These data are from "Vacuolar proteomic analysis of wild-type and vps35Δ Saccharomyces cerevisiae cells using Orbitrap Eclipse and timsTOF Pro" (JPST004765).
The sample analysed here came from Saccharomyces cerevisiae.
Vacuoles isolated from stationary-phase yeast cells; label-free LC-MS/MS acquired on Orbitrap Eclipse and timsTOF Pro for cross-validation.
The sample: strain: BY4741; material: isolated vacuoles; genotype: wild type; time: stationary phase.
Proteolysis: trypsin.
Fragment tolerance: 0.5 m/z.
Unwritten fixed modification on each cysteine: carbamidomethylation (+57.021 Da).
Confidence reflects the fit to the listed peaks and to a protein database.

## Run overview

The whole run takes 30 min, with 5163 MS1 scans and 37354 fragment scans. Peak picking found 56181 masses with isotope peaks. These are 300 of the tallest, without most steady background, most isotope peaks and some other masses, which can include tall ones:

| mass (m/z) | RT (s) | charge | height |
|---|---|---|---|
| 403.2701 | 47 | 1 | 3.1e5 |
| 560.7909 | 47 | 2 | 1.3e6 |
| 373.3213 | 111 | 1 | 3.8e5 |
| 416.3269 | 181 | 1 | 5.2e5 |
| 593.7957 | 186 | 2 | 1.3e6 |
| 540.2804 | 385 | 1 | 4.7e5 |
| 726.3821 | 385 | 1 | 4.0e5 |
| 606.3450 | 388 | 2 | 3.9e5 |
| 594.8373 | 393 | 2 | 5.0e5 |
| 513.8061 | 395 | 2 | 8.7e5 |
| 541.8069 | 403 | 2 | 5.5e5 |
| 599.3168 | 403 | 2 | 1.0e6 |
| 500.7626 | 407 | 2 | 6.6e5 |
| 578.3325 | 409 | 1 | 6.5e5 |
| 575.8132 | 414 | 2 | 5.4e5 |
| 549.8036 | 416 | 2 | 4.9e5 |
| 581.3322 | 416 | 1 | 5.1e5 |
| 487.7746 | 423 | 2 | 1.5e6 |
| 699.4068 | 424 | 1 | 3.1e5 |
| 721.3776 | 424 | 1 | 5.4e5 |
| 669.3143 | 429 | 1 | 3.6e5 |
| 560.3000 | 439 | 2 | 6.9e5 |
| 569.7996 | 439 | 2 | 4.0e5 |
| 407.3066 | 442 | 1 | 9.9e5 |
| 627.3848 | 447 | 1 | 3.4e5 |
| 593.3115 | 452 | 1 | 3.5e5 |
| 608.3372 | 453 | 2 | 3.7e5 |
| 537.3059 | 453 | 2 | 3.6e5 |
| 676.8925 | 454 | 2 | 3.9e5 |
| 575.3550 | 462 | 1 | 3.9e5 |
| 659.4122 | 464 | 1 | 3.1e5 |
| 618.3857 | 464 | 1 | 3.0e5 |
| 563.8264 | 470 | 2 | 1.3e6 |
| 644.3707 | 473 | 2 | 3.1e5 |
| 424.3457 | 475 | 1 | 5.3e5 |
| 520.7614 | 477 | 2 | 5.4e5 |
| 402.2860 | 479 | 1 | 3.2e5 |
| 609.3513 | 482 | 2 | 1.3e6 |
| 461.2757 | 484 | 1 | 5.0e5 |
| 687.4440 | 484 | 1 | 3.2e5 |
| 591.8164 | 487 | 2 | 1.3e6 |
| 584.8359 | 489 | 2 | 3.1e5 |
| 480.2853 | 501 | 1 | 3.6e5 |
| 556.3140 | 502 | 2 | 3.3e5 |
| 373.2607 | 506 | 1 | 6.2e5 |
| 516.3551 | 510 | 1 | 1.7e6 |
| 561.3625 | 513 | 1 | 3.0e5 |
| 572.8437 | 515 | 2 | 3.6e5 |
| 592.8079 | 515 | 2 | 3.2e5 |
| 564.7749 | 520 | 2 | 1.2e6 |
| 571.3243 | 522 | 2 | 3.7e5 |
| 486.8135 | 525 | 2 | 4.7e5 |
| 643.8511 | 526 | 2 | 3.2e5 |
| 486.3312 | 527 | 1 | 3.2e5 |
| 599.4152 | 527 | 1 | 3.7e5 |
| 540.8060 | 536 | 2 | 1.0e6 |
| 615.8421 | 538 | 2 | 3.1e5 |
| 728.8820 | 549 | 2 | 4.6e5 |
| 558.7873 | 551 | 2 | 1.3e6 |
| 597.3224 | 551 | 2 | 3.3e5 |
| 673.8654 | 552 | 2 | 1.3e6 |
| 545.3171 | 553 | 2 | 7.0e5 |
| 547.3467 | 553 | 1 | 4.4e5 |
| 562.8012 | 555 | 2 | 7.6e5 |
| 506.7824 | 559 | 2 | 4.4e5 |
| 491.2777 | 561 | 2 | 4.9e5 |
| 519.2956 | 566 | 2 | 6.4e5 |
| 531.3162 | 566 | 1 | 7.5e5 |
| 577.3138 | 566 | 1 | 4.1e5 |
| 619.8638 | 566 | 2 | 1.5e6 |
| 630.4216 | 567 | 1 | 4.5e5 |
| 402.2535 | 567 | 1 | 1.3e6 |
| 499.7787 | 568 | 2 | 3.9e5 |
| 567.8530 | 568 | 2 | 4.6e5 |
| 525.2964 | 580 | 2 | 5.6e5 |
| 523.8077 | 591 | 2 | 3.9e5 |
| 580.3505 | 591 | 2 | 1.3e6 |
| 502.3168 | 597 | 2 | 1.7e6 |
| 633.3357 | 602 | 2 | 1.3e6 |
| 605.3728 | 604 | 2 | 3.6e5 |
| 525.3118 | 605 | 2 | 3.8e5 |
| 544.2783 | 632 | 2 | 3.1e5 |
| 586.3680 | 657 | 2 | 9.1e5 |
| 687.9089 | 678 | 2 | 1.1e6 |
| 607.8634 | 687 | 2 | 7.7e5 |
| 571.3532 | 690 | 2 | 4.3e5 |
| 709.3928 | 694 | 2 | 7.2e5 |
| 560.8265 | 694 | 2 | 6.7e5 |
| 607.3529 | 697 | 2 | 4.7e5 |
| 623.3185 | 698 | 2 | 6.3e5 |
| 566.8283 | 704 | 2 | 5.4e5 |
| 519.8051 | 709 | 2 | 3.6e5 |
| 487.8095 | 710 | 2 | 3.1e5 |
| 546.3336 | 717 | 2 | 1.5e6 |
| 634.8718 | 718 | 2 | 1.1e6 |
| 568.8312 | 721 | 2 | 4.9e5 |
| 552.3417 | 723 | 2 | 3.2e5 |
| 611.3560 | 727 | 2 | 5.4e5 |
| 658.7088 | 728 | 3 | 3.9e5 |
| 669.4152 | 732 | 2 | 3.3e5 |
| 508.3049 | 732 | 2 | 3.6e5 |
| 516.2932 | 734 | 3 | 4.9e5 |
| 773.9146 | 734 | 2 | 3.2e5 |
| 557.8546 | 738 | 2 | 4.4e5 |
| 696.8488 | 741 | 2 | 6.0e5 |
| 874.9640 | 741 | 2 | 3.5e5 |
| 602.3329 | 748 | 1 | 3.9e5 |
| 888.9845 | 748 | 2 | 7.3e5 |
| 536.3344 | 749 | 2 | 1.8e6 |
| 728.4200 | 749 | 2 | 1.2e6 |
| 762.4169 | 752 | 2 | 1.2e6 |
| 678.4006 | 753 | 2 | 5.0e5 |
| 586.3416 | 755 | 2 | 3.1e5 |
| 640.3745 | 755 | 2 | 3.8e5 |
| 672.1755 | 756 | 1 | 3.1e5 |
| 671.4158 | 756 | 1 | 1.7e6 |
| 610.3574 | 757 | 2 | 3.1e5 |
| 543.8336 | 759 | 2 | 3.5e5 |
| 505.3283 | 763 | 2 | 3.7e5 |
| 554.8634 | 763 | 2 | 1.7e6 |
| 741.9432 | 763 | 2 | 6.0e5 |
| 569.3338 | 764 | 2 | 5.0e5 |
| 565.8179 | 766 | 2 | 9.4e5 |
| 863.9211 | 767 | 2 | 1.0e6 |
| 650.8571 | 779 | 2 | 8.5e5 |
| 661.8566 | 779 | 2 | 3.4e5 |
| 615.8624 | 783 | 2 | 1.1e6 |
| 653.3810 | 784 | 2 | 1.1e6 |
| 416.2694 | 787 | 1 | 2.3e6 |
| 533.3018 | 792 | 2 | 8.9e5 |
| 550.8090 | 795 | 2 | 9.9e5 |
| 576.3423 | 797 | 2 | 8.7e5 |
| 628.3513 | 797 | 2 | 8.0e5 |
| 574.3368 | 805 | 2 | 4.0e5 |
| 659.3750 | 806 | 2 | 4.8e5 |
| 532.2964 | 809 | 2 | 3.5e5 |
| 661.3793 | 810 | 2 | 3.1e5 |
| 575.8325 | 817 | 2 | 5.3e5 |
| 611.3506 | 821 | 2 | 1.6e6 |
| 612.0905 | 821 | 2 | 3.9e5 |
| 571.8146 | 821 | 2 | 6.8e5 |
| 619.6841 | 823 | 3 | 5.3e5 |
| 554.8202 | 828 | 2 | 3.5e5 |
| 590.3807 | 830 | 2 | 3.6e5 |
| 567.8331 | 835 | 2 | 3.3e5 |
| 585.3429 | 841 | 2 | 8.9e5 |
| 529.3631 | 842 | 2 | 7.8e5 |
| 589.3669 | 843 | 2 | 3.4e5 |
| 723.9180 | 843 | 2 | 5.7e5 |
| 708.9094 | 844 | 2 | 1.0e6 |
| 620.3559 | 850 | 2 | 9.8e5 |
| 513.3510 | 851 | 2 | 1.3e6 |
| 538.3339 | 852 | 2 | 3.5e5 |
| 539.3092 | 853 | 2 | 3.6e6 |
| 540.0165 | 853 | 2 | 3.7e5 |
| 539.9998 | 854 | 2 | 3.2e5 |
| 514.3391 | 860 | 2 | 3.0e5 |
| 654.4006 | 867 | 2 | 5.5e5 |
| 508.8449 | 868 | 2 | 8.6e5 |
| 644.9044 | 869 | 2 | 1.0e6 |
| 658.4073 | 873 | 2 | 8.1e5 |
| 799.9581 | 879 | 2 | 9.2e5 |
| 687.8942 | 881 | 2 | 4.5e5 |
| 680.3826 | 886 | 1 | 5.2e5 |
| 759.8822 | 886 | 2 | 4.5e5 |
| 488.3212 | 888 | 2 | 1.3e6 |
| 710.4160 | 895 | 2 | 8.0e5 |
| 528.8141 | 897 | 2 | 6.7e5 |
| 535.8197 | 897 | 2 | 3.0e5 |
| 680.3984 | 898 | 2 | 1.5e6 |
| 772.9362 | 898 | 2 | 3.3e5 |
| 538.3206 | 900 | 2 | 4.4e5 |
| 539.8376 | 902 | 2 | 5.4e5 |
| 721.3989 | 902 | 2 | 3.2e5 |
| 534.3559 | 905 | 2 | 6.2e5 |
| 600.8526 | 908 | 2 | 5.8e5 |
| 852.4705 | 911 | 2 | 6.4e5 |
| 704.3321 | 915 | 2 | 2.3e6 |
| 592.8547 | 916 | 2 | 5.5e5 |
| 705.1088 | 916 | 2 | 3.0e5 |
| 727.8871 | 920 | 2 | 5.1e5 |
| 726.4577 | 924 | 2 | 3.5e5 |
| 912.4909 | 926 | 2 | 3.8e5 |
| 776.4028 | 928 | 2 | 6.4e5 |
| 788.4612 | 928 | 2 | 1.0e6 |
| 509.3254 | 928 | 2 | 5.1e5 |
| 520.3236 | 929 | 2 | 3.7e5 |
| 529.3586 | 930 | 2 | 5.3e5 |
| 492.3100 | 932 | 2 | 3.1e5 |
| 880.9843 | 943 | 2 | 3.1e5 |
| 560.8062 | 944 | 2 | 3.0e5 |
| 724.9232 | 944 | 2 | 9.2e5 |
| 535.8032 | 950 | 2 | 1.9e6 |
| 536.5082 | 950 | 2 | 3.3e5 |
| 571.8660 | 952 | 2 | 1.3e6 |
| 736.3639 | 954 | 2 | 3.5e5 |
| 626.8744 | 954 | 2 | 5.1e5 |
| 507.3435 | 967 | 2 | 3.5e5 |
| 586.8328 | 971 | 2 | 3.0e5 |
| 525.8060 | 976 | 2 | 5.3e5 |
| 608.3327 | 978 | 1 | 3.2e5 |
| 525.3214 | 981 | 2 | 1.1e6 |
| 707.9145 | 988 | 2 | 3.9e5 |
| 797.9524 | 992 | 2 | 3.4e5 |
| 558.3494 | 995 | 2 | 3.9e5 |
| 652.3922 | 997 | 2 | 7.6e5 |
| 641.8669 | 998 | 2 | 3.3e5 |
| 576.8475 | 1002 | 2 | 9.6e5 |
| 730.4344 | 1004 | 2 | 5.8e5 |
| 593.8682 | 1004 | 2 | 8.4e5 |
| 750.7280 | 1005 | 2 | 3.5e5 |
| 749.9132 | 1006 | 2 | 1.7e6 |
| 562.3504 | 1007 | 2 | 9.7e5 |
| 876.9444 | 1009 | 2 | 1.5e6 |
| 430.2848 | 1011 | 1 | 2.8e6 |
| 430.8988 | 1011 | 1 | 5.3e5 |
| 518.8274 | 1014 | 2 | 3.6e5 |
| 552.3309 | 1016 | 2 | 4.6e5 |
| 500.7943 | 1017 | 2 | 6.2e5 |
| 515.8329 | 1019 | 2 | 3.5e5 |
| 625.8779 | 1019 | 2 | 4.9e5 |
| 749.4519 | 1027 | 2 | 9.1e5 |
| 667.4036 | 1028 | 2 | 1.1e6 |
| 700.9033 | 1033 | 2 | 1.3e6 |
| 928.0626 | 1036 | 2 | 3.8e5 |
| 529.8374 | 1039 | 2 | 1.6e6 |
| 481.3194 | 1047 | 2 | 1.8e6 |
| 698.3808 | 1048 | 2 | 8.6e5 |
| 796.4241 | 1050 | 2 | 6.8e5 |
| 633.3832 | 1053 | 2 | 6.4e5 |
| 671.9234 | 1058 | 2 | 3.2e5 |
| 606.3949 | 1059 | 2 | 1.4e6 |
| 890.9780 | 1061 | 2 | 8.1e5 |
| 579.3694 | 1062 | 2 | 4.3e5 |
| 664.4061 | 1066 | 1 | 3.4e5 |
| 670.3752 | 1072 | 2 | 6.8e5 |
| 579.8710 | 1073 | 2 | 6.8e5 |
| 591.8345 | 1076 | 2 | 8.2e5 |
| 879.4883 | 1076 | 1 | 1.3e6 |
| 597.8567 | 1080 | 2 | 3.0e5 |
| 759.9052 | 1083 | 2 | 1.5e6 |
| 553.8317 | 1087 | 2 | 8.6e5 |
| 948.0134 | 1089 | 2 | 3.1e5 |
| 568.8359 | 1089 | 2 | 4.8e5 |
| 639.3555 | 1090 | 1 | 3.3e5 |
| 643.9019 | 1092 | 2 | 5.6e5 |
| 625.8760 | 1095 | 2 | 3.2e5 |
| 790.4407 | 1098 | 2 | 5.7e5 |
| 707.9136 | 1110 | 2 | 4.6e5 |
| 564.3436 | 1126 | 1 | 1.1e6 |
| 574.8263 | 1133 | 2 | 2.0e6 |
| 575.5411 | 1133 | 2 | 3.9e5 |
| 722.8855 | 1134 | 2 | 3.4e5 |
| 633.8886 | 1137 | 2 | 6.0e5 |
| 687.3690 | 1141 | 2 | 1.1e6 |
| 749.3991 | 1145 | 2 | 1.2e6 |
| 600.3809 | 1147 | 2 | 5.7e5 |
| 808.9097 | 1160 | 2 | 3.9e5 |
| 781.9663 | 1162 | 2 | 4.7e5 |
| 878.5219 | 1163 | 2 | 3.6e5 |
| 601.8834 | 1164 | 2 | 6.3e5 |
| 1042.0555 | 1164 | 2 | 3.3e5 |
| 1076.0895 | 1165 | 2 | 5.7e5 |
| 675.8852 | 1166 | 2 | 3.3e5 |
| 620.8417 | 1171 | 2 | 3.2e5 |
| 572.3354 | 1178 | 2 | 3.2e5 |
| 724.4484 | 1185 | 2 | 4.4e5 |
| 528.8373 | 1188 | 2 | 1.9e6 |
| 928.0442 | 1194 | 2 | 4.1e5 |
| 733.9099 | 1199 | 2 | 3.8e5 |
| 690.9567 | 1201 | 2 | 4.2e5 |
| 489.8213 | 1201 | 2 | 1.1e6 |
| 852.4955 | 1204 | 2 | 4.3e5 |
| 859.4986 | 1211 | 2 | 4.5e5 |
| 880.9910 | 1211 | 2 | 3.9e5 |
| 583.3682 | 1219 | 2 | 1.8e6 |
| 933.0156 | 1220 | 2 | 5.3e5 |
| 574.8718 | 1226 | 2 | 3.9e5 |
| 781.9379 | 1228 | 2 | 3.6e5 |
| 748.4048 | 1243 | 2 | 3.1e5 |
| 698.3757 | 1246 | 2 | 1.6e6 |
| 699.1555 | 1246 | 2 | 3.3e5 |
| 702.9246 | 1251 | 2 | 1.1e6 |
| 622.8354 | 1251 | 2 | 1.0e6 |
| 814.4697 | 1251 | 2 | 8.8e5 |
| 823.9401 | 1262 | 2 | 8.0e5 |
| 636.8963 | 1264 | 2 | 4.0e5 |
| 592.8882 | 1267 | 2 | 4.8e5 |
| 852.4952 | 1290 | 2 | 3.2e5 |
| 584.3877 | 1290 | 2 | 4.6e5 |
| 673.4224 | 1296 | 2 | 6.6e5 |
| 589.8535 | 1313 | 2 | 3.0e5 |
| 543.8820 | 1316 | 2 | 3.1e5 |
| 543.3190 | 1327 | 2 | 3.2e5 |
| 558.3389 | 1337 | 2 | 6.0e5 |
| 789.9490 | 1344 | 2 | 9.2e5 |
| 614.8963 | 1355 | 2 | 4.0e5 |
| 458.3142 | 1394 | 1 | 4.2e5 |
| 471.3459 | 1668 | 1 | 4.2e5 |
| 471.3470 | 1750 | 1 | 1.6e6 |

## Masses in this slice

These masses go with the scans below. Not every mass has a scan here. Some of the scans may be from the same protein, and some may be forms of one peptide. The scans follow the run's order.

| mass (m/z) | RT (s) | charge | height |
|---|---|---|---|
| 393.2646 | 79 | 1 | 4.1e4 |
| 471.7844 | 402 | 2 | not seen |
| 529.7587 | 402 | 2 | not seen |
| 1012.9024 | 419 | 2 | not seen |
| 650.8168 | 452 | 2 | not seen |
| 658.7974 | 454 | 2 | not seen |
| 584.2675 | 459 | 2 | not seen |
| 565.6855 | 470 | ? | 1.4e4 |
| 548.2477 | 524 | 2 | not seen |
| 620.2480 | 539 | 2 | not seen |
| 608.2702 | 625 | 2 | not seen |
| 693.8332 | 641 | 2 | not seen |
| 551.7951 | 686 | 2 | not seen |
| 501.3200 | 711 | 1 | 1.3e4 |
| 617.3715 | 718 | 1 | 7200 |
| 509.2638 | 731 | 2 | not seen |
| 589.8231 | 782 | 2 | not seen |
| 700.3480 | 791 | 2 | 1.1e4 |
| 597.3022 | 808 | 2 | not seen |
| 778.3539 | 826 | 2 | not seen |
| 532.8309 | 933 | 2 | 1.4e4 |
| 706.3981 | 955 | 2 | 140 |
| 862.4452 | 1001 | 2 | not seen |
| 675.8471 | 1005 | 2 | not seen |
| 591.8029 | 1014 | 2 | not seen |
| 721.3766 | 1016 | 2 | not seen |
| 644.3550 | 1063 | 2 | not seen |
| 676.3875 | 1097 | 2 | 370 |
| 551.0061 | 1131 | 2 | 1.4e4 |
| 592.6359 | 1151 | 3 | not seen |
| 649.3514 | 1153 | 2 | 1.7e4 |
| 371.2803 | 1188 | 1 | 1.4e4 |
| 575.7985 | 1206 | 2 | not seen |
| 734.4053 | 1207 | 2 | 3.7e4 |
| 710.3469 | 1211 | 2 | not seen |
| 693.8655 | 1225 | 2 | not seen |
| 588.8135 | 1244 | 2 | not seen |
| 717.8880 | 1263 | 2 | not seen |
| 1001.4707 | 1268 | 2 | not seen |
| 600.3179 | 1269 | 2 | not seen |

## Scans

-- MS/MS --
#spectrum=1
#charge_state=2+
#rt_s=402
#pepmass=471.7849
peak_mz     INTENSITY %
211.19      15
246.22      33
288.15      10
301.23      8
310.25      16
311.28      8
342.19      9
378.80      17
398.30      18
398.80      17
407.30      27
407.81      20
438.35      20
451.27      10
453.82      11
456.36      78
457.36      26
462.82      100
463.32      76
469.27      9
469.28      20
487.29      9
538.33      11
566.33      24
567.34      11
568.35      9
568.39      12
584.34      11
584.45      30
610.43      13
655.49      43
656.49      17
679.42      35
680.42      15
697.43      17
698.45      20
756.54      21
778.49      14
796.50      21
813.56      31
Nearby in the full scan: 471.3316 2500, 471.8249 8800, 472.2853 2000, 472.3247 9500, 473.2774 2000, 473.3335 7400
Peptide candidates:
- EGTAKPIVK (confidence 0.99)
Source protein: Protein disulfide-isomerase EUG1 (EUG1, P32474)
Interpreted peaks: 246.22 y2, 456.36 y4, 584.45 y5, 655.49 y6, 756.54 y7, 378.80 y7 2+, 813.56 y8, 407.30 y8 2+, 288.15 b3, 487.29 b5, 584.34 b6, 697.43 b7, 796.50 b8, 469.28 b5-H2O, 566.33 b6-H2O, 679.42 b7-H2O, 778.49 b8-H2O, 462.82 precursor-H2O 2+, 457.36 y4 iso1, 656.49 y6 iso1

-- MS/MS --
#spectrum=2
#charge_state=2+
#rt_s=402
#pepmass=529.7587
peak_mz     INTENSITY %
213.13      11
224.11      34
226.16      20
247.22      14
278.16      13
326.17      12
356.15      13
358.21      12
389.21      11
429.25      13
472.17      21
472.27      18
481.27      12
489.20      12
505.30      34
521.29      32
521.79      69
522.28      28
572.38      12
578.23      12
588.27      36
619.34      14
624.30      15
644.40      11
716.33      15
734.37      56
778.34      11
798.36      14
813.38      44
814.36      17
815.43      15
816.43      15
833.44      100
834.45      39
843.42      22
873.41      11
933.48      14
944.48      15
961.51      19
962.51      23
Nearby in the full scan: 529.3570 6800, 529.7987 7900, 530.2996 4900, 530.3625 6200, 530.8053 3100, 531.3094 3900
Peptide candidates:
- PQVDNSGDVK (confidence 0.99)
Source protein: Oxysterol-binding protein homolog 1 (SWH1, P35845)
Interpreted peaks: 505.30 y5, 619.34 y6, 734.37 y7, 833.44 y8, 961.51 y9, 481.27 y9 2+, 226.16 b2, 813.38 b8, 716.33 y7-H2O, 816.43 y8-NH3, 944.48 y9-NH3, 624.30 b6-NH3, 814.36 b8 iso1, 834.45 y8 iso1

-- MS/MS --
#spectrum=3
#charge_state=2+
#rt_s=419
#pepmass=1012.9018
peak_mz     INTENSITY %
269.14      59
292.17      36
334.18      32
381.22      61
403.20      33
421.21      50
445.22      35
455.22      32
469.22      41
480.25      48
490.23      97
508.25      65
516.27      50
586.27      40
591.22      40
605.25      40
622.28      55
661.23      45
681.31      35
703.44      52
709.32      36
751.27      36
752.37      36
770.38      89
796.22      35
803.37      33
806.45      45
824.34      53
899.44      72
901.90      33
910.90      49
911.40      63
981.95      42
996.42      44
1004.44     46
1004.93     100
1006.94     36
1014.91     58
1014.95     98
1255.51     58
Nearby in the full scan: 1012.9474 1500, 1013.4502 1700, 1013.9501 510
Peptide candidates:
- GFSESNSDSDTQSSNTSM[+15.9949]K (confidence 0.99)
Source protein: Target of rapamycin complex 1 subunit KOG1 (KOG1, P38873)
Interpreted peaks: 381.22 y3, 770.38 y7, 910.90 y17 2+, 292.17 b3, 421.21 b4, 508.25 b5, 622.28 b6, 709.32 b7, 824.34 b8, 911.40 b9, 1255.51 b12, 403.20 b4-H2O, 490.23 b5-H2O, 605.25 b6-NH3, 480.25 a5

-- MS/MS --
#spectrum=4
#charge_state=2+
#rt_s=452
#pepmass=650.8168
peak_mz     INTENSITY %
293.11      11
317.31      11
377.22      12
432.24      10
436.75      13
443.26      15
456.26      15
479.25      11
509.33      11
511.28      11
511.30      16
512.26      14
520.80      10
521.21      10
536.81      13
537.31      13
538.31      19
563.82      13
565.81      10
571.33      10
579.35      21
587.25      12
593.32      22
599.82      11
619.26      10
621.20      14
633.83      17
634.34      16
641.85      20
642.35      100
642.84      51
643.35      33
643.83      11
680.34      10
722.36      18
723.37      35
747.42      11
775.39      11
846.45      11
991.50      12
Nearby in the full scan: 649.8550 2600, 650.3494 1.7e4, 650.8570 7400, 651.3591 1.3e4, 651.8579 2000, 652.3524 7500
Peptide candidates:
- NNNLHEAPTYK (confidence 0.98)
Source protein: Oxysterol-binding protein homolog 1 (SWH1, P35845)
Interpreted peaks: 579.35 y5, 536.81 y9 2+, 456.26 b4, 593.32 b5, 722.36 b6, 991.50 b9, 775.39 b7-H2O, 641.85 precursor-H2O 2+

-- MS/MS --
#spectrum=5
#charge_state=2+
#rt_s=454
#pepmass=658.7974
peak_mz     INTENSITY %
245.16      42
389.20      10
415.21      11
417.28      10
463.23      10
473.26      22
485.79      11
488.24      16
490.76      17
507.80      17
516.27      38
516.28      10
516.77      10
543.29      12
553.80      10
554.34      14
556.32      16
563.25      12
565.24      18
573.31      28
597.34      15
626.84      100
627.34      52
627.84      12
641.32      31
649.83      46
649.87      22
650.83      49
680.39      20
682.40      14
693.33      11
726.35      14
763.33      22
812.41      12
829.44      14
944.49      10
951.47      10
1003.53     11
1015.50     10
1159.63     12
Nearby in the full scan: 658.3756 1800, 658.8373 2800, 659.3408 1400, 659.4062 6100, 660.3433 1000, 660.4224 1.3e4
Peptide candidates:
- GDISDM[+15.9949]QHIER (confidence 0.99)
Source protein: Proteasome subunit beta type-7 (PRE4, P30657)
Interpreted peaks: 417.28 y3, 554.34 y4, 682.40 y5, 829.44 y6, 415.21 y6 2+, 944.49 y7, 516.27 y8 2+, 488.24 b5, 763.33 b7, 812.41 y6-NH3, 649.83 precursor-H2O 2+

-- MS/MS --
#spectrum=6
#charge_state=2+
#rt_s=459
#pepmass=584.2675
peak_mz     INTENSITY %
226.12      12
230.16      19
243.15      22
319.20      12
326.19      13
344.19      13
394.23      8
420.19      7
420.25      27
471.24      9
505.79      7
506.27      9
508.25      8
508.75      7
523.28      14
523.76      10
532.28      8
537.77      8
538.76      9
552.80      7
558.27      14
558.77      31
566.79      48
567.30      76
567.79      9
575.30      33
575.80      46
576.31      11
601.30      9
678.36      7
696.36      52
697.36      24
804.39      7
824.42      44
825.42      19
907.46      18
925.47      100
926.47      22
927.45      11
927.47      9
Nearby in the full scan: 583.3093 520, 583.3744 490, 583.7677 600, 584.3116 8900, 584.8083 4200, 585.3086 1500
Peptide candidates:
- NQTQEFTGDK (confidence 0.99)
Source protein: Phenylalanine--tRNA ligase beta subunit (FRS1, P15624)
Interpreted peaks: 319.20 y3, 420.25 y4, 567.30 y5, 696.36 y6, 824.42 y7, 925.47 y8, 243.15 b2, 344.19 b3, 601.30 b5, 678.36 y6-H2O, 907.46 y8-H2O, 226.12 b2-NH3, 326.19 b3-H2O, 575.30 precursor-H2O 2+, 697.36 y6 iso1, 825.42 y7 iso1, 926.47 y8 iso1

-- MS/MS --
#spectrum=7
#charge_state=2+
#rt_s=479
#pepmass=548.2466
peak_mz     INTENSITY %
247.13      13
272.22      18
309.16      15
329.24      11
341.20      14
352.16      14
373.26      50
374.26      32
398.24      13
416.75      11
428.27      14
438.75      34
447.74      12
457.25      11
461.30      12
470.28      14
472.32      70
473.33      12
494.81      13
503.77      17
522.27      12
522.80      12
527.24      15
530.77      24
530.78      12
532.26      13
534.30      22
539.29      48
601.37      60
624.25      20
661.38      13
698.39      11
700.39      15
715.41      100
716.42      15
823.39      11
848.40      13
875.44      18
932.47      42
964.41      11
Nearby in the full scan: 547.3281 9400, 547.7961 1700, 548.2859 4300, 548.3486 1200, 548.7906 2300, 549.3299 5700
Peptide candidates:
- YGCNEVTPR (confidence 0.99)
Source protein: 1,3-beta-glucanosyltransferase GAS1 (GAS1, P22146)
Interpreted peaks: 272.22 y2, 373.26 y3, 472.32 y4, 601.37 y5, 715.41 y6, 875.44 y7, 932.47 y8, 624.25 b5, 698.39 y6-NH3, 539.29 precursor-H2O 2+, 473.33 y4 iso1, 716.42 y6 iso1

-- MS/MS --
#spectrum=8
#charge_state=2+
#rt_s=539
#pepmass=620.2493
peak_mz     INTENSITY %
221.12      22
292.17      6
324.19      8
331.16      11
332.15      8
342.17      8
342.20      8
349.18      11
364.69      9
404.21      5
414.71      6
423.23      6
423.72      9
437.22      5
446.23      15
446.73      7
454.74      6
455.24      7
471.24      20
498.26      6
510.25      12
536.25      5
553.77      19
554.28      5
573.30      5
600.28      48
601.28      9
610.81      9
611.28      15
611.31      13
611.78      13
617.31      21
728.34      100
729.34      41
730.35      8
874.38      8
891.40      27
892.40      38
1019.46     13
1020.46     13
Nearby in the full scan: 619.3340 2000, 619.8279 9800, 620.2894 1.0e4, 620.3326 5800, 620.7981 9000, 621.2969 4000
Peptide candidates:
- HGFEEQYQSD (confidence 0.99)
Source protein: Target of rapamycin complex 1 subunit KOG1 (KOG1, P38873)
Interpreted peaks: 221.12 y2, 349.18 y3, 342.20 b3, 471.24 b4, 600.28 b5, 728.34 b6, 364.69 b6 2+, 891.40 b7, 446.23 b7 2+, 1019.46 b8, 510.25 b8 2+, 553.77 b9 2+, 331.16 y3-H2O, 324.19 b3-H2O, 874.38 b7-NH3, 611.28 precursor-H2O 2+, 601.28 b5 iso1, 729.34 b6 iso1

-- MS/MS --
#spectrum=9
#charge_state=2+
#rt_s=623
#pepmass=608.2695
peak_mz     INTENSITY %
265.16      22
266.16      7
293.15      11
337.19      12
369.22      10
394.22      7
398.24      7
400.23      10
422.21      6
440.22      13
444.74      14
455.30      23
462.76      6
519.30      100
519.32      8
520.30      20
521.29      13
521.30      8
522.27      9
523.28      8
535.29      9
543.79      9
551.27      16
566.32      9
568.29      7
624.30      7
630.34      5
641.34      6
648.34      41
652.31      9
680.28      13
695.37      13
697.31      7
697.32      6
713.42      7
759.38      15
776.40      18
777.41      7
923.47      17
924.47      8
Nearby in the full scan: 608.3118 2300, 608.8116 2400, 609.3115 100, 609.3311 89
Peptide candidates:
- EYFQEPQM[+15.9949]K (confidence 0.99)
Source protein: Target of rapamycin complex 1 subunit KOG1 (KOG1, P38873)
Interpreted peaks: 519.30 y4, 648.34 y5, 776.40 y6, 923.47 y7, 543.79 y8 2+, 293.15 b2, 440.22 b3, 568.29 b4, 697.31 b5, 630.34 y5-H2O, 759.38 y6-NH3, 551.27 b4-NH3, 680.28 b5-NH3, 265.16 a2, 924.47 y7 iso1

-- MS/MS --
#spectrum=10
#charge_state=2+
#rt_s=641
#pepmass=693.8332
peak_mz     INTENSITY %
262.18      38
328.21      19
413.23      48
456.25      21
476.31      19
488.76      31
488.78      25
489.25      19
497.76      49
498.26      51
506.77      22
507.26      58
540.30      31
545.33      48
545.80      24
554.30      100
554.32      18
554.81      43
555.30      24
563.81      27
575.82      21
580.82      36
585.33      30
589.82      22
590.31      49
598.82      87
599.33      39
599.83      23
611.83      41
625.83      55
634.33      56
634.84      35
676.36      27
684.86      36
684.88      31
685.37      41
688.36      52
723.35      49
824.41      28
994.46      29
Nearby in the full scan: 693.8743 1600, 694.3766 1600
Peptide candidates:
- NSHNNGVTSTLAAT (confidence 0.99)
Source protein: Target of rapamycin complex 1 subunit KOG1 (KOG1, P38873)
Interpreted peaks: 262.18 y3, 476.31 y5, 723.35 b7, 824.41 b8, 456.25 b9 2+, 506.77 b10 2+, 994.46 b10-H2O, 684.86 precursor-H2O 2+

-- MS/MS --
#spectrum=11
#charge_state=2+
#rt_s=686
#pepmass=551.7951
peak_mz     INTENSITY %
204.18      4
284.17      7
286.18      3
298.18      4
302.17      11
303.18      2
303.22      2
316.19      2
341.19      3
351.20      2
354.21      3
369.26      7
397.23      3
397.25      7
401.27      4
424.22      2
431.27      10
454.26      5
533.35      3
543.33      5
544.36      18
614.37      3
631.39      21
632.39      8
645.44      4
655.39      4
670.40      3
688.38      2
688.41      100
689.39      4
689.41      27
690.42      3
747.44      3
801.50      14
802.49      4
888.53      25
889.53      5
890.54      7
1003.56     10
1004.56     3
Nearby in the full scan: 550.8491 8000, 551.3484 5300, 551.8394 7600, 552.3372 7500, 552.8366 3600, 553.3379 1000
Peptide candidates:
- VDSLGSLQQR (confidence 0.99)
Source protein: Vacuolar protein sorting-associated protein 33 (VPS33, P20795)
Interpreted peaks: 303.22 y2, 431.27 y3, 544.36 y4, 631.39 y5, 316.19 y5 2+, 688.41 y6, 801.50 y7, 401.27 y7 2+, 888.53 y8, 1003.56 y9, 302.17 b3, 286.18 y2-NH3, 614.37 y5-NH3, 670.40 y6-H2O, 284.17 b3-H2O, 397.25 b4-H2O, 454.26 b5-H2O, 632.39 y5 iso1, 689.39 y6 iso1, 802.49 y7 iso1, 889.53 y8 iso1, 1004.56 y9 iso1

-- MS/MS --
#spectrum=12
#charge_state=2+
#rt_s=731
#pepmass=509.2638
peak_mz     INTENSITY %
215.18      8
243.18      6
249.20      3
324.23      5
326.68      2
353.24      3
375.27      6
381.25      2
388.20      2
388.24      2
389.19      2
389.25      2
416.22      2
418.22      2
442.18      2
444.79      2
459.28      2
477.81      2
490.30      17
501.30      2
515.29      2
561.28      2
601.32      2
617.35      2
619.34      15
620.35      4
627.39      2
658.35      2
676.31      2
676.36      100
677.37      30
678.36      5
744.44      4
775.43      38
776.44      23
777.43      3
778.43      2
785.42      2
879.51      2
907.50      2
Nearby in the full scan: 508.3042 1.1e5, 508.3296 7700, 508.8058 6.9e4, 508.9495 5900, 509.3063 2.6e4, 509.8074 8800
Peptide candidates:
- ELVGEDLSR (confidence 0.99)
Source protein: Phosphoribosylaminoimidazole-succinocarboxamide synthase (ADE1, P27616)
Interpreted peaks: 375.27 y3, 490.30 y4, 619.34 y5, 676.36 y6, 775.43 y7, 388.24 y7 2+, 243.18 b2, 601.32 y5-H2O, 658.35 y6-H2O, 324.23 b3-H2O, 381.25 b4-H2O, 215.18 a2, 620.35 y5 iso1, 677.37 y6 iso1, 776.44 y7 iso1

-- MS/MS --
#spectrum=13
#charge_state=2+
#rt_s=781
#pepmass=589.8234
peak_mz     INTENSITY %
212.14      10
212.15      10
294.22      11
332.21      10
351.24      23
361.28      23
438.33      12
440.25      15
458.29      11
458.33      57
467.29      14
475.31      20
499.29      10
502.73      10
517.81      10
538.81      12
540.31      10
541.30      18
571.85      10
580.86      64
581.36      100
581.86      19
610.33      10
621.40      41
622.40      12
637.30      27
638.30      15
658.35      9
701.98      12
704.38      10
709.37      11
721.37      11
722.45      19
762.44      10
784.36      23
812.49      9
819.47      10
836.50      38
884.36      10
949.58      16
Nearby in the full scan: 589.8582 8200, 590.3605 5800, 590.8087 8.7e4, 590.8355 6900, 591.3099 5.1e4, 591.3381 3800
Peptide candidates:
- QTINTYPTLK (confidence 0.99)
Source protein: Protein disulfide-isomerase EUG1 (EUG1, P32474)
Interpreted peaks: 361.28 y3, 458.33 y4, 621.40 y5, 722.45 y6, 836.50 y7, 949.58 y8, 475.31 y8 2+, 721.37 b6, 819.47 y7-NH3, 212.14 b2-H2O, 440.25 b4-NH3, 540.31 b5-H2O, 541.30 b5-NH3, 704.38 b6-NH3 or y6-H2O, 580.86 precursor-H2O 2+, 622.40 y5 iso1

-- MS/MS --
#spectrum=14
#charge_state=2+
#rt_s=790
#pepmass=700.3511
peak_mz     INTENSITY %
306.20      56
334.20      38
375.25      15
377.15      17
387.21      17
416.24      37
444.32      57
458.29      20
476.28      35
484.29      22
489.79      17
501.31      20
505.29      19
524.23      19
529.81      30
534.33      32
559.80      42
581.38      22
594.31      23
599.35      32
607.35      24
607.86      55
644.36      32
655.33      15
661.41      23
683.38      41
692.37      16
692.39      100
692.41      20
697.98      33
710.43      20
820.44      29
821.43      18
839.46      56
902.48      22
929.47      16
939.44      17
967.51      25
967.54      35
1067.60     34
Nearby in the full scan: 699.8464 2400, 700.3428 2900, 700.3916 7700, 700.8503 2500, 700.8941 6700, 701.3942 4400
Peptide candidates:
- WFVQEEHPVTK (confidence 0.99)
Source protein: Oxysterol-binding protein homolog 1 (SWH1, P35845)
Interpreted peaks: 444.32 y4, 581.38 y5, 710.43 y6, 839.46 y7, 967.54 y8, 484.29 y8 2+, 607.35 y10 2+, 334.20 b2, 939.44 b7-NH3, 306.20 a2

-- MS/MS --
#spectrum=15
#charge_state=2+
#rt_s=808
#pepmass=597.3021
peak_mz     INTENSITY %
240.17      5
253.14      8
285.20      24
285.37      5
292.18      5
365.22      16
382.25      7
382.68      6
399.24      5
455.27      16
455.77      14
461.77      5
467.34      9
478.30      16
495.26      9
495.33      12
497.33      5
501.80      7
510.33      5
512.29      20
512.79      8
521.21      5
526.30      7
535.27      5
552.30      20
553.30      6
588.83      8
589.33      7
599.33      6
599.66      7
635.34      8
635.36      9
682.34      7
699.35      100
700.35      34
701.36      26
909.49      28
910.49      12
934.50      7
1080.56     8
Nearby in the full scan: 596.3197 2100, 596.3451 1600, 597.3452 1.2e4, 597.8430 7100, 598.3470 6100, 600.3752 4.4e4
Peptide candidates:
- IGNPLPGM[+15.9949]HIE (confidence 0.98)
Source protein: Actin-binding protein (ABP1, P15891)
Interpreted peaks: 699.35 y6, 909.49 y8, 455.27 y8 2+, 512.29 y9 2+, 1080.56 y10, 285.20 b3, 382.25 b4, 495.33 b5, 365.22 b4-NH3, 478.30 b5-NH3, 467.34 a5 or b9 2+, 700.35 y6 iso1, 910.49 y8 iso1

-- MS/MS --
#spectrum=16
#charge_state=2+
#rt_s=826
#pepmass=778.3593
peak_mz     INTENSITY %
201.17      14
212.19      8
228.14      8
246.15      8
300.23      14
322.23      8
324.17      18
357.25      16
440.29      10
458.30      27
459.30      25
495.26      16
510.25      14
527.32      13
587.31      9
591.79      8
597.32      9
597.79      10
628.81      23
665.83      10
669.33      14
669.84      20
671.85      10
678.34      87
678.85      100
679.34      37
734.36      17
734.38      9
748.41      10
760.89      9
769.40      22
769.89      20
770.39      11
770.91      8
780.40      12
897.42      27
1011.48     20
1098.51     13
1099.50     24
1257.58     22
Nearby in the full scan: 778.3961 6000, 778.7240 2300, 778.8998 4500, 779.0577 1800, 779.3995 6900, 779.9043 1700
Peptide candidates:
- SLVGTSNYEDDLDK (confidence 0.99)
Source protein: Vacuolar protein sorting-associated protein 20 (VPS20, Q04272)
Interpreted peaks: 734.36 y6, 897.42 y7, 1011.48 y8, 1098.51 y9, 628.81 y11 2+, 678.34 y12 2+, 201.17 b2, 300.23 b3, 357.25 b4, 458.30 b5, 587.31 y5-H2O, 669.33 y12-H2O 2+, 440.29 b5-H2O, 527.32 b6-H2O, 769.40 precursor-H2O 2+

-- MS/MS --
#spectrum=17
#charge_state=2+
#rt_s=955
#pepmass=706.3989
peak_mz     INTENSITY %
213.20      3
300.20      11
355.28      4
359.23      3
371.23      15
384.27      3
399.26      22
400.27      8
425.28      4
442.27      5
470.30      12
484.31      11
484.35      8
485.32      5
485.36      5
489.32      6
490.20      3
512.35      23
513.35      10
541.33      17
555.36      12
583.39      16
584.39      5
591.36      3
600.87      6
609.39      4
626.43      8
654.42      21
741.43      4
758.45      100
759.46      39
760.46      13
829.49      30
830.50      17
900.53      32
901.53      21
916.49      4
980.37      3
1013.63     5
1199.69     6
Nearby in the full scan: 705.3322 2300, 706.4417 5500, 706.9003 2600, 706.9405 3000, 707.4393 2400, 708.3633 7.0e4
Peptide candidates:
- VIADLAAPATSINR (confidence 0.90)
Source protein: 1,3-beta-glucanosyltransferase GAS1 (GAS1, P22146)
Interpreted peaks: 489.32 y4, 758.45 y7, 829.49 y8, 900.53 y9, 1013.63 y10, 1199.69 y12, 213.20 b2, 399.26 b4, 512.35 b5, 583.39 b6, 654.42 b7, 384.27 y3-H2O, 741.43 y7-NH3, 591.36 y12-H2O 2+, 371.23 a4, 484.31 a5, 555.36 a6, 626.43 a7, 400.27 b4 iso1, 513.35 b5 iso1, 584.39 b6 iso1, 759.46 y7 iso1, 830.50 y8 iso1, 901.53 y9 iso1

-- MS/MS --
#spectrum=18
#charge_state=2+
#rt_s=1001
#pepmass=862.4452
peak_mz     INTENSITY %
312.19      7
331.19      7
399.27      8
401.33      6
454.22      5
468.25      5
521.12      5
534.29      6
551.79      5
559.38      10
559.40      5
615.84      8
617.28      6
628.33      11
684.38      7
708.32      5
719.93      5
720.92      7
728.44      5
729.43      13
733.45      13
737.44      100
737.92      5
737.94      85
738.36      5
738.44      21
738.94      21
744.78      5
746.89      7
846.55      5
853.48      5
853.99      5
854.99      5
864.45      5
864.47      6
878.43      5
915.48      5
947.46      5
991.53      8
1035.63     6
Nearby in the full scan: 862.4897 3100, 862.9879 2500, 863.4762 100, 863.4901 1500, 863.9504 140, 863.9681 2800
Peptide candidates:
- SYPVDQTSLSSGTLIR (confidence 0.85)
Source protein: Putative glucokinase-2 (EMI2, Q04409)
Interpreted peaks: 401.33 y3, 559.38 y5, 733.45 y7, 846.55 y8, 737.44 y14 2+, 878.43 b8, 991.53 b9, 628.33 y6-H2O, 915.48 y9-H2O, 534.29 a5, 853.48 precursor-H2O 2+

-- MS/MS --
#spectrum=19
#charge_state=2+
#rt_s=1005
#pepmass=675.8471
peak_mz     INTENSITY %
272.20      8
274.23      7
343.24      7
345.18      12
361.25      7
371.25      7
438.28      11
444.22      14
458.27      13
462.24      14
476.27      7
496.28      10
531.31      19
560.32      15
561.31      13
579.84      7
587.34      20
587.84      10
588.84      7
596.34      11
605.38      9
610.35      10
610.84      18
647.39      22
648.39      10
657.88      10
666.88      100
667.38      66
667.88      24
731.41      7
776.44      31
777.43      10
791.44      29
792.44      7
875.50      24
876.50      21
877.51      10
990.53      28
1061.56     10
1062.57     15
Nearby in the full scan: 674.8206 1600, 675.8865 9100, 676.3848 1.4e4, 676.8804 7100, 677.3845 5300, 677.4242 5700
Peptide candidates:
- VRDIYEVDAGTL (confidence 0.99)
Source protein: Phosphoribosylaminoimidazole-succinocarboxamide synthase (ADE1, P27616)
Interpreted peaks: 361.25 y4, 476.27 y5, 371.25 b3, 647.39 b5, 776.44 b6, 875.50 b7, 438.28 b7 2+, 990.53 b8, 1061.56 b9, 531.31 b9 2+, 610.35 b11 2+, 272.20 y3-H2O, 458.27 y5-H2O, 666.88 precursor-H2O 2+, 648.39 b5 iso1, 777.43 b6 iso1

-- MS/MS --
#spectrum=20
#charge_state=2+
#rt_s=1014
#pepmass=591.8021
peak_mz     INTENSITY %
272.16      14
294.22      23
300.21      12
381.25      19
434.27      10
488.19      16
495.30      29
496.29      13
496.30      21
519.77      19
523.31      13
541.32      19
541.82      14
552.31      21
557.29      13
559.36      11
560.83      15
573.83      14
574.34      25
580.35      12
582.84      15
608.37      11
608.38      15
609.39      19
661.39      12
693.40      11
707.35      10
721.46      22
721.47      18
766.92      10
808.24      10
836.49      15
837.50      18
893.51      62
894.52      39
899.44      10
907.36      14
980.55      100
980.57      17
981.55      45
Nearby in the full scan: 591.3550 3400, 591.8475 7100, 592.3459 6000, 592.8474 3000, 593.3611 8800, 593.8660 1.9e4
Peptide candidates:
- TTSGDLLNSFK (confidence 0.99)
Source protein: Target of rapamycin complex 1 subunit KOG1 (KOG1, P38873)
Interpreted peaks: 294.22 y2, 381.25 y3, 495.30 y4, 608.38 y5, 721.46 y6, 836.49 y7, 893.51 y8, 980.55 y9, 541.32 y10 2+, 272.16 b3-H2O, 557.29 b6-H2O, 434.27 a5, 582.84 precursor-H2O 2+, 496.29 y4 iso1, 894.52 y8 iso1

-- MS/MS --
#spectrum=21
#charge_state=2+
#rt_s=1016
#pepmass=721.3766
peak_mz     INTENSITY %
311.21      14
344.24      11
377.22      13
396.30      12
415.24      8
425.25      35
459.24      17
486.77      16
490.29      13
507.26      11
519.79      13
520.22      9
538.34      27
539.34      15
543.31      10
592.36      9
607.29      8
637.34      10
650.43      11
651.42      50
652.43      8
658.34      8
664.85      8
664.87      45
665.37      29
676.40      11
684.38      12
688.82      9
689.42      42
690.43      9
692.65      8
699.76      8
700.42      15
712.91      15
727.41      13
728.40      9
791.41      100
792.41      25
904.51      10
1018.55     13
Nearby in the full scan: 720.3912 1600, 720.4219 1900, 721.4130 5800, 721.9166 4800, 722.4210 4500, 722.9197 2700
Peptide candidates:
- IPNVNIPGM[+15.9949]LSDR (confidence 0.99)
Source protein: Target of rapamycin complex 1 subunit KOG1 (KOG1, P38873)
Interpreted peaks: 377.22 y3, 490.29 y4, 637.34 y5, 791.41 y7, 904.51 y8, 1018.55 y9, 664.87 y12 2+, 538.34 b5, 651.42 b6, 520.22 b5-H2O, 396.30 a4 or y7 2+, 652.43 b6 iso1, 792.41 y7 iso1

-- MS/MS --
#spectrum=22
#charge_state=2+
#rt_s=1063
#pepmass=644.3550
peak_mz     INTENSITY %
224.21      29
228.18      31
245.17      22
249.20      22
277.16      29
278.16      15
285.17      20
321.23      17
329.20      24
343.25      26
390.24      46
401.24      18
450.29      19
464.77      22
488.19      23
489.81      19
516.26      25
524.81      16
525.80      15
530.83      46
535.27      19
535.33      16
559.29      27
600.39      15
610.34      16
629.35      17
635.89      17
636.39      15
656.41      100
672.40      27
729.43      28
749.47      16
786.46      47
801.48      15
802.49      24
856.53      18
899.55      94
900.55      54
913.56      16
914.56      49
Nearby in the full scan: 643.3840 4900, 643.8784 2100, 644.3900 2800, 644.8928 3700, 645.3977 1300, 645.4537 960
Peptide candidates:
- LNFGSIGPQLNK (confidence 0.98)
Source protein: Vacuolar protein sorting-associated protein 33 (VPS33, P20795)
Interpreted peaks: 656.41 y6, 856.53 y8, 913.56 y9, 530.83 y10 2+, 228.18 b2, 786.46 b8, 914.56 b9, 672.40 b7-NH3

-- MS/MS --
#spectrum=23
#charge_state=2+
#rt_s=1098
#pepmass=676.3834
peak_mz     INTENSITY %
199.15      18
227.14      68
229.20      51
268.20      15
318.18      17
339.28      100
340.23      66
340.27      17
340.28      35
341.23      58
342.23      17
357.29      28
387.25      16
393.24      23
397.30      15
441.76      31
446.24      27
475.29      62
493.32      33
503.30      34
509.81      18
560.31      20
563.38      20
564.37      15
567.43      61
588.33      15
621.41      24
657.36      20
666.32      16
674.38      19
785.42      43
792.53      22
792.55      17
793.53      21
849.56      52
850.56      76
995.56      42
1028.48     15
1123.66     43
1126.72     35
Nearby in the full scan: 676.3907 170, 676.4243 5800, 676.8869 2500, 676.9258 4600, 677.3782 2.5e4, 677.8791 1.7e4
Peptide candidates:
- PEIYGPQPLKPL (confidence 0.99)
Source protein: Target of rapamycin complex 1 subunit KOG1 (KOG1, P38873)
Interpreted peaks: 229.20 y2, 357.29 y3, 567.43 y5, 792.53 y7, 849.56 y8, 563.38 y10 2+, 227.14 b2, 503.30 b4, 560.31 b5, 657.36 b6, 785.42 b7, 995.56 b9, 1123.66 b10, 339.28 y3-H2O, 199.15 a2, 475.29 a4

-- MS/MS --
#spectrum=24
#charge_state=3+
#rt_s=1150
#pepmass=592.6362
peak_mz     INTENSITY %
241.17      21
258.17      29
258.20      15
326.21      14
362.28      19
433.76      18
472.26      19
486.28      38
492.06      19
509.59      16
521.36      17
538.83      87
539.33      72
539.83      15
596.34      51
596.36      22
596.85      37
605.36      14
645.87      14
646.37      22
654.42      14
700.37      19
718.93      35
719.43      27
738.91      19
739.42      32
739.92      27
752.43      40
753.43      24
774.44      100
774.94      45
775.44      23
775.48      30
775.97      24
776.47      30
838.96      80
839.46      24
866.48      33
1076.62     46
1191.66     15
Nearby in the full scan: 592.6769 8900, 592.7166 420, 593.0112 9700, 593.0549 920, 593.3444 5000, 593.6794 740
Peptide candidates:
- VEAWVDPLNFQDSKK (confidence 0.99)
Source protein: Target of rapamycin complex 1 subunit KOG1 (KOG1, P38873)
Interpreted peaks: 362.28 y3, 605.36 y5, 752.43 y6, 866.48 y7, 433.76 y7 2+, 1076.62 y9, 538.83 y9 2+, 1191.66 y10, 596.34 y10 2+, 645.87 y11 2+, 738.91 y12 2+, 774.44 y13 2+, 838.96 y14 2+, 486.28 b4, 700.37 b6, 258.17 y2-NH3, 753.43 y6 iso1

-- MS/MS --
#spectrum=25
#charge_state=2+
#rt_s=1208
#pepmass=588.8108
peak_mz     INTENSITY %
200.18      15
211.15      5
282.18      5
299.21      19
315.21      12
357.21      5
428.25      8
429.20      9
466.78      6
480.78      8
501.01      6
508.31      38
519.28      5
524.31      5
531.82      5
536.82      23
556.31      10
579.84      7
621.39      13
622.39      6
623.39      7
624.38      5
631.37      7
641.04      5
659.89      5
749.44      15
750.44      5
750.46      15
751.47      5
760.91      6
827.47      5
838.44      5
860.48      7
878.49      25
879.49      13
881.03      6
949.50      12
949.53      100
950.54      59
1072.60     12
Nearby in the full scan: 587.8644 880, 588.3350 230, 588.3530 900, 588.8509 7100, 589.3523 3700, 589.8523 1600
Peptide candidates:
- NIAEQIFWR (confidence 0.99)
Source protein: Protein transport protein SEC61 (SEC61, P32915)
Interpreted peaks: 508.31 y3, 621.39 y4, 749.44 y5, 878.49 y6, 949.53 y7, 531.82 y8 2+, 299.21 b3, 428.25 b4, 556.31 b5, 860.48 y6-H2O, 211.15 b2-NH3, 282.18 b3-NH3, 200.18 a2, 579.84 precursor-H2O 2+, 622.39 y4 iso1, 750.44 y5 iso1, 879.49 y6 iso1, 950.54 y7 iso1

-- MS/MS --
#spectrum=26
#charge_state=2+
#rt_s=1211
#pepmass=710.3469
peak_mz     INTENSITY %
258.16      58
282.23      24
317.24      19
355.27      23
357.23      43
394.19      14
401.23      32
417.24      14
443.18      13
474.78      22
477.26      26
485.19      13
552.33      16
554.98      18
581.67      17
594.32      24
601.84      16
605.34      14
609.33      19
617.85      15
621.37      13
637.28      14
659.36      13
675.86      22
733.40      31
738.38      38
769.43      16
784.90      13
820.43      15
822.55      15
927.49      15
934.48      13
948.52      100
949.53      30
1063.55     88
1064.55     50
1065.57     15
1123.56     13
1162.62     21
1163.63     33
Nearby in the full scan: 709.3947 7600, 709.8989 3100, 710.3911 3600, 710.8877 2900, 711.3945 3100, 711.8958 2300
Peptide candidates:
- AWVDPLNFQDSK (confidence 0.85)
Source protein: Target of rapamycin complex 1 subunit KOG1 (KOG1, P38873)
Interpreted peaks: 477.26 y4, 738.38 y6, 948.52 y8, 474.78 y8 2+, 1063.55 y9, 1162.62 y10, 258.16 b2, 357.23 b3, 417.24 y7-H2O 2+, 552.33 b5-NH3, 949.53 y8 iso1, 1064.55 y9 iso1

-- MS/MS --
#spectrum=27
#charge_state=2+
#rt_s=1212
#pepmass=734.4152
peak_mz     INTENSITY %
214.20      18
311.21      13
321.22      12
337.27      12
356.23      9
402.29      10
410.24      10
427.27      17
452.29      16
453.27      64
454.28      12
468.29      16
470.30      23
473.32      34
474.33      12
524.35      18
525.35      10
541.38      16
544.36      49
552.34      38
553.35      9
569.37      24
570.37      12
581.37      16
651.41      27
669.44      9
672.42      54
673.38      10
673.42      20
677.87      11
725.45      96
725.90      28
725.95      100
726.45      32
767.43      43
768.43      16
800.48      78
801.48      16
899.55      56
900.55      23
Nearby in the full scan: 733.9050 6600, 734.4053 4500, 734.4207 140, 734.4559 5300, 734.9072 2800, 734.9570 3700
Peptide candidates:
- QILDVVQQAANLR (confidence 0.99)
Source protein: 13 kDa ribonucleoprotein-associated protein (SNU13, P39990)
Interpreted peaks: 402.29 y3, 473.32 y4, 544.36 y5, 672.42 y6, 800.48 y7, 899.55 y8, 470.30 b4, 569.37 b5, 337.27 b3-H2O, 452.29 b4-H2O, 453.27 b4-NH3, 552.34 b5-NH3, 651.41 b6-NH3, 214.20 a2, 541.38 a5, 725.45 precursor-H2O 2+, 454.28 b4-NH3 iso1, 474.33 y4 iso1, 553.35 b5-NH3 iso1, 570.37 b5 iso1, 673.38 y6 iso1, 801.48 y7 iso1, 900.55 y8 iso1

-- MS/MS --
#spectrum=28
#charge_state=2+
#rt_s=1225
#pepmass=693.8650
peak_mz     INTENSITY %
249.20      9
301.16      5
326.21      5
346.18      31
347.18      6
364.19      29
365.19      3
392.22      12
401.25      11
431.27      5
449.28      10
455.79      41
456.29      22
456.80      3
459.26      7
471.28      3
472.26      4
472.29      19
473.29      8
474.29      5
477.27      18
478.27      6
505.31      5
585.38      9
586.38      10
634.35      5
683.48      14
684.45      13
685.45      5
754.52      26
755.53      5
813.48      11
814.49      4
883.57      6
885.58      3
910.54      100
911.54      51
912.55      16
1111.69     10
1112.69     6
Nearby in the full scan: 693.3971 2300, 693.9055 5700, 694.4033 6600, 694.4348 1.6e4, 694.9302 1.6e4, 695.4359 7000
Peptide candidates:
- ESFLPEVIAPER (confidence 0.99)
Source protein: Protein transport protein SEC61 (SEC61, P32915)
Interpreted peaks: 401.25 y3, 472.29 y4, 585.38 y5, 684.45 y6, 813.48 y7, 910.54 y8, 455.79 y8 2+, 364.19 b3, 477.27 b4, 346.18 b3-H2O, 459.26 b4-H2O, 449.28 a4, 365.19 b3 iso1, 473.29 y4 iso1, 478.27 b4 iso1, 814.49 y7 iso1, 911.54 y8 iso1

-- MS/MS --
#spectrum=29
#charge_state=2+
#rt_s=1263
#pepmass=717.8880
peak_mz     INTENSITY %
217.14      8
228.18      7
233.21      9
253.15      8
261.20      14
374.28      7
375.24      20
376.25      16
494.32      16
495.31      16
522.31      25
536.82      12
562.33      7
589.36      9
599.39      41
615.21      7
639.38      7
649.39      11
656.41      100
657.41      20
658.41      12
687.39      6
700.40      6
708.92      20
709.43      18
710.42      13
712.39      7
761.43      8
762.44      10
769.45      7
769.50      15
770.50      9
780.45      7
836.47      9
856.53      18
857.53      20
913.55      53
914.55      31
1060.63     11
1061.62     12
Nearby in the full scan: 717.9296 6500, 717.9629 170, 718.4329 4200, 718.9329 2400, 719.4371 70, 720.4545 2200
Compared with scan 22, the neutral mass is about 147.07 Da heavier. The peaks in common include that scan's y6, y8 and y9. Moved by the same mass: scan 22's b2 to 375.24 (b3 here), b9 to 1061.62 (b10 here).
Peptide candidates:
- FLNFGSIGPQLNK (confidence 0.99)
Source protein: Vacuolar protein sorting-associated protein 33 (VPS33, P20795)
Interpreted peaks: 374.28 y3, 599.39 y5, 656.41 y6, 769.50 y7, 856.53 y8, 913.55 y9, 1060.63 y10, 375.24 b3, 522.31 b4, 836.47 b8, 1061.62 b10, 639.38 y6-NH3, 562.33 b5-NH3, 649.39 b6-NH3, 761.43 b7-H2O, 762.44 b7-NH3, 233.21 a2, 494.32 a4, 261.20 y2 or b2, 708.92 precursor-H2O 2+, 657.41 y6 iso1, 770.50 y7 iso1, 914.55 y9 iso1

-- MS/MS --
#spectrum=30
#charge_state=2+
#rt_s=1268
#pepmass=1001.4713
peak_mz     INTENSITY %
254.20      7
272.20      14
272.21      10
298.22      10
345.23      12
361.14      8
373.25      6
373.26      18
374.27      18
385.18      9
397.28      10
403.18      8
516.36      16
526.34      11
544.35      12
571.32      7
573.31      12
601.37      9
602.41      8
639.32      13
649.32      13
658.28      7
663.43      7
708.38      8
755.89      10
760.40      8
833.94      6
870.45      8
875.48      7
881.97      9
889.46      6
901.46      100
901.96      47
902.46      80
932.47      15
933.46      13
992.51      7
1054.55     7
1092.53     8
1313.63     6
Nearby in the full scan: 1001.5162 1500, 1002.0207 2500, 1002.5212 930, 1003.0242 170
Relative to scan 7, this peptide measures about 906.45 Da heavier. Shared peaks include that scan's y2, y3, y5, y7 and y8.
Peptide candidates:
- SIPVFFSEYGCNEVTPR (confidence 0.99)
Source protein: 1,3-beta-glucanosyltransferase GAS1 (GAS1, P22146)
Interpreted peaks: 272.20 y2, 373.26 y3, 601.37 y5, 875.48 y7, 932.47 y8, 901.46 y15 2+, 298.22 b3, 397.28 b4, 544.35 b5, 254.20 y2-H2O, 526.34 b5-H2O, 760.40 b7-H2O, 889.46 b8-H2O, 516.36 a5, 663.43 a6, 992.51 precursor-H2O 2+

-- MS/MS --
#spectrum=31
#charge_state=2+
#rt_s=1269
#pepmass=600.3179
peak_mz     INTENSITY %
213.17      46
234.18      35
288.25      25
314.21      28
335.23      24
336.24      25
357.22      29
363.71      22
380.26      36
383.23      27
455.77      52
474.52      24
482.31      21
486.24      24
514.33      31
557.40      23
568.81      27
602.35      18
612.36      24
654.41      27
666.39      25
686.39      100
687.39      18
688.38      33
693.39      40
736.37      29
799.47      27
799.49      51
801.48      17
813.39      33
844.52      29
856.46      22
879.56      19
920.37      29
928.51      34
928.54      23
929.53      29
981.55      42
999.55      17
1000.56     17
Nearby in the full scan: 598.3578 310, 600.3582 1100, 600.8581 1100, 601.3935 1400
Peptide candidates:
- SLAELGFFTSK (confidence 0.99)
Source protein: Vacuolar protein sorting-associated protein 33 (VPS33, P20795)
Interpreted peaks: 234.18 y2, 335.23 y3, 482.31 y4, 686.39 y6, 799.49 y7, 928.51 y8, 999.55 y9, 514.33 b5, 612.36 y5-NH3, 383.23 b4-H2O, 687.39 y6 iso1

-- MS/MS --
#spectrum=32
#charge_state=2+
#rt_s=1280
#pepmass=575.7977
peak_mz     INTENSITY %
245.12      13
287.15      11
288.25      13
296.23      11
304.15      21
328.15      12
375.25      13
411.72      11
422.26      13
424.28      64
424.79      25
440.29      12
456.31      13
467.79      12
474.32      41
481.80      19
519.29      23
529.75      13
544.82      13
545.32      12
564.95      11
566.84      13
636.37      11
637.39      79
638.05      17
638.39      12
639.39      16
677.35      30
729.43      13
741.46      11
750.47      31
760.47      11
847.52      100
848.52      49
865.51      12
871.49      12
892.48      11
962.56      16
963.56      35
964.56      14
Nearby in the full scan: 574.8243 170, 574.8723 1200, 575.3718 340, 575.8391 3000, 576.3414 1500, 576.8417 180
Peptide candidates:
- TSDPLYWLR (confidence 0.99)
Source protein: Protein transport protein SEC61 (SEC61, P32915)
Interpreted peaks: 288.25 y2, 474.32 y3, 637.39 y4, 750.47 y5, 847.52 y6, 424.28 y6 2+, 962.56 y7, 481.80 y7 2+, 304.15 b3, 677.35 b6, 456.31 y3-H2O, 566.84 precursor-H2O 2+, 848.52 y6 iso1

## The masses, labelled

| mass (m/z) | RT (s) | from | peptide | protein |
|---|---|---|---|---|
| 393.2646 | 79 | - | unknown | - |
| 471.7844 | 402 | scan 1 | EGTAKPIVK | EUG1 |
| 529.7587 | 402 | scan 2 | PQVDNSGDVK | SWH1 |
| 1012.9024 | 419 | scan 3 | GFSESNSDSDTQSSNTSM[+15.9949]K | KOG1 |
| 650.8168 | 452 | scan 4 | NNNLHEAPTYK | SWH1 |
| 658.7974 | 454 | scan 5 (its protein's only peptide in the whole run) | GDISDM[+15.9949]QHIER | PRE4 (rests on one peptide) |
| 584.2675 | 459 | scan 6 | NQTQEFTGDK | FRS1 |
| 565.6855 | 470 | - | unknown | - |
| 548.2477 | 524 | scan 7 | YGCNEVTPR | GAS1 |
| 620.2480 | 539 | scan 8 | HGFEEQYQSD | KOG1 |
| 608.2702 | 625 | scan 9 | EYFQEPQM[+15.9949]K | KOG1 |
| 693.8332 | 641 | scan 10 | NSHNNGVTSTLAAT | KOG1 |
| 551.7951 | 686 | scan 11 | VDSLGSLQQR | VPS33 |
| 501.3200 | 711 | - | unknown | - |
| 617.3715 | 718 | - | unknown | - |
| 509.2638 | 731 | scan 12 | ELVGEDLSR | ADE1 |
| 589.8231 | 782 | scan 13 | QTINTYPTLK | EUG1 |
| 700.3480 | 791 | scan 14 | WFVQEEHPVTK | SWH1 |
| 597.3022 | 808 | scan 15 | IGNPLPGM[+15.9949]HIE | ABP1 |
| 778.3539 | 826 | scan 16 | SLVGTSNYEDDLDK | VPS20 |
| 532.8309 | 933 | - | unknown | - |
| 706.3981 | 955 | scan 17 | VIADLAAPATSINR | GAS1 |
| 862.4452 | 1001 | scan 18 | SYPVDQTSLSSGTLIR | EMI2 |
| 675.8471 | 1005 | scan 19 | VRDIYEVDAGTL | ADE1 |
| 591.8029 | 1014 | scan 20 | TTSGDLLNSFK | KOG1 |
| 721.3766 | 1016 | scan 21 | IPNVNIPGM[+15.9949]LSDR | KOG1 |
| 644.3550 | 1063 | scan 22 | LNFGSIGPQLNK | VPS33 |
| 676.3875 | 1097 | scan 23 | PEIYGPQPLKPL | KOG1 |
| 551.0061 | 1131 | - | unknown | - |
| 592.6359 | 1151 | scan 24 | VEAWVDPLNFQDSKK | KOG1 |
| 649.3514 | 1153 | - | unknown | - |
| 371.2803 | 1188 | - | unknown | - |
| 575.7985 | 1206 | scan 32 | TSDPLYWLR | SEC61 |
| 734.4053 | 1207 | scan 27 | QILDVVQQAANLR | SNU13 |
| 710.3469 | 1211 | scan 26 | AWVDPLNFQDSK | KOG1 |
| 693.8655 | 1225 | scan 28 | ESFLPEVIAPER | SEC61 |
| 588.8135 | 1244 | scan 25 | NIAEQIFWR | SEC61 |
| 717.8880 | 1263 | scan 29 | FLNFGSIGPQLNK | VPS33 |
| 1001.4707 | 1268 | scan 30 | SIPVFFSEYGCNEVTPR | GAS1 |
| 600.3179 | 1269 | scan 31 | SLAELGFFTSK | VPS33 |

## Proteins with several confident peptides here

- Scans 1 and 13: 2 peptides of Protein disulfide-isomerase EUG1 (EUG1, P32474). These scans cover residues 101-110 and 357-365 of its 517 residues.
- Scans 2, 4 and 14: 3 peptides of Oxysterol-binding protein homolog 1 (SWH1, P35845). These scans cover residues 275-285, 975-984 and 1152-1162 of its 1188 residues.
- Scans 3, 8, 9, 10, 20, 21, 23, 24 and 26: 9 peptides of Target of rapamycin complex 1 subunit KOG1 (KOG1, P38873). These scans cover residues 2-13, 19-28, 109-123, 335-347, 1082-1100, 1150-1158 and 1482-1506 of its 1557 residues.
- Scans 7, 17 and 30: 3 peptides of 1,3-beta-glucanosyltransferase GAS1 (GAS1, P22146). These scans cover residues 114-127 and 255-271 of its 559 residues.
- Scans 11, 22, 29 and 31: 4 peptides of Vacuolar protein sorting-associated protein 33 (VPS33, P20795). These scans cover residues 331-343, 368-377 and 481-491 of its 691 residues.
- Scans 12 and 19: 2 peptides of Phosphoribosylaminoimidazole-succinocarboxamide synthase (ADE1, P27616). These scans cover residues 20-31 and 181-189 of its 306 residues.
- Scans 25, 28 and 32: 3 peptides of Protein transport protein SEC61 (SEC61, P32915). These scans cover residues 14-25, 59-67 and 188-196 of its 480 residues.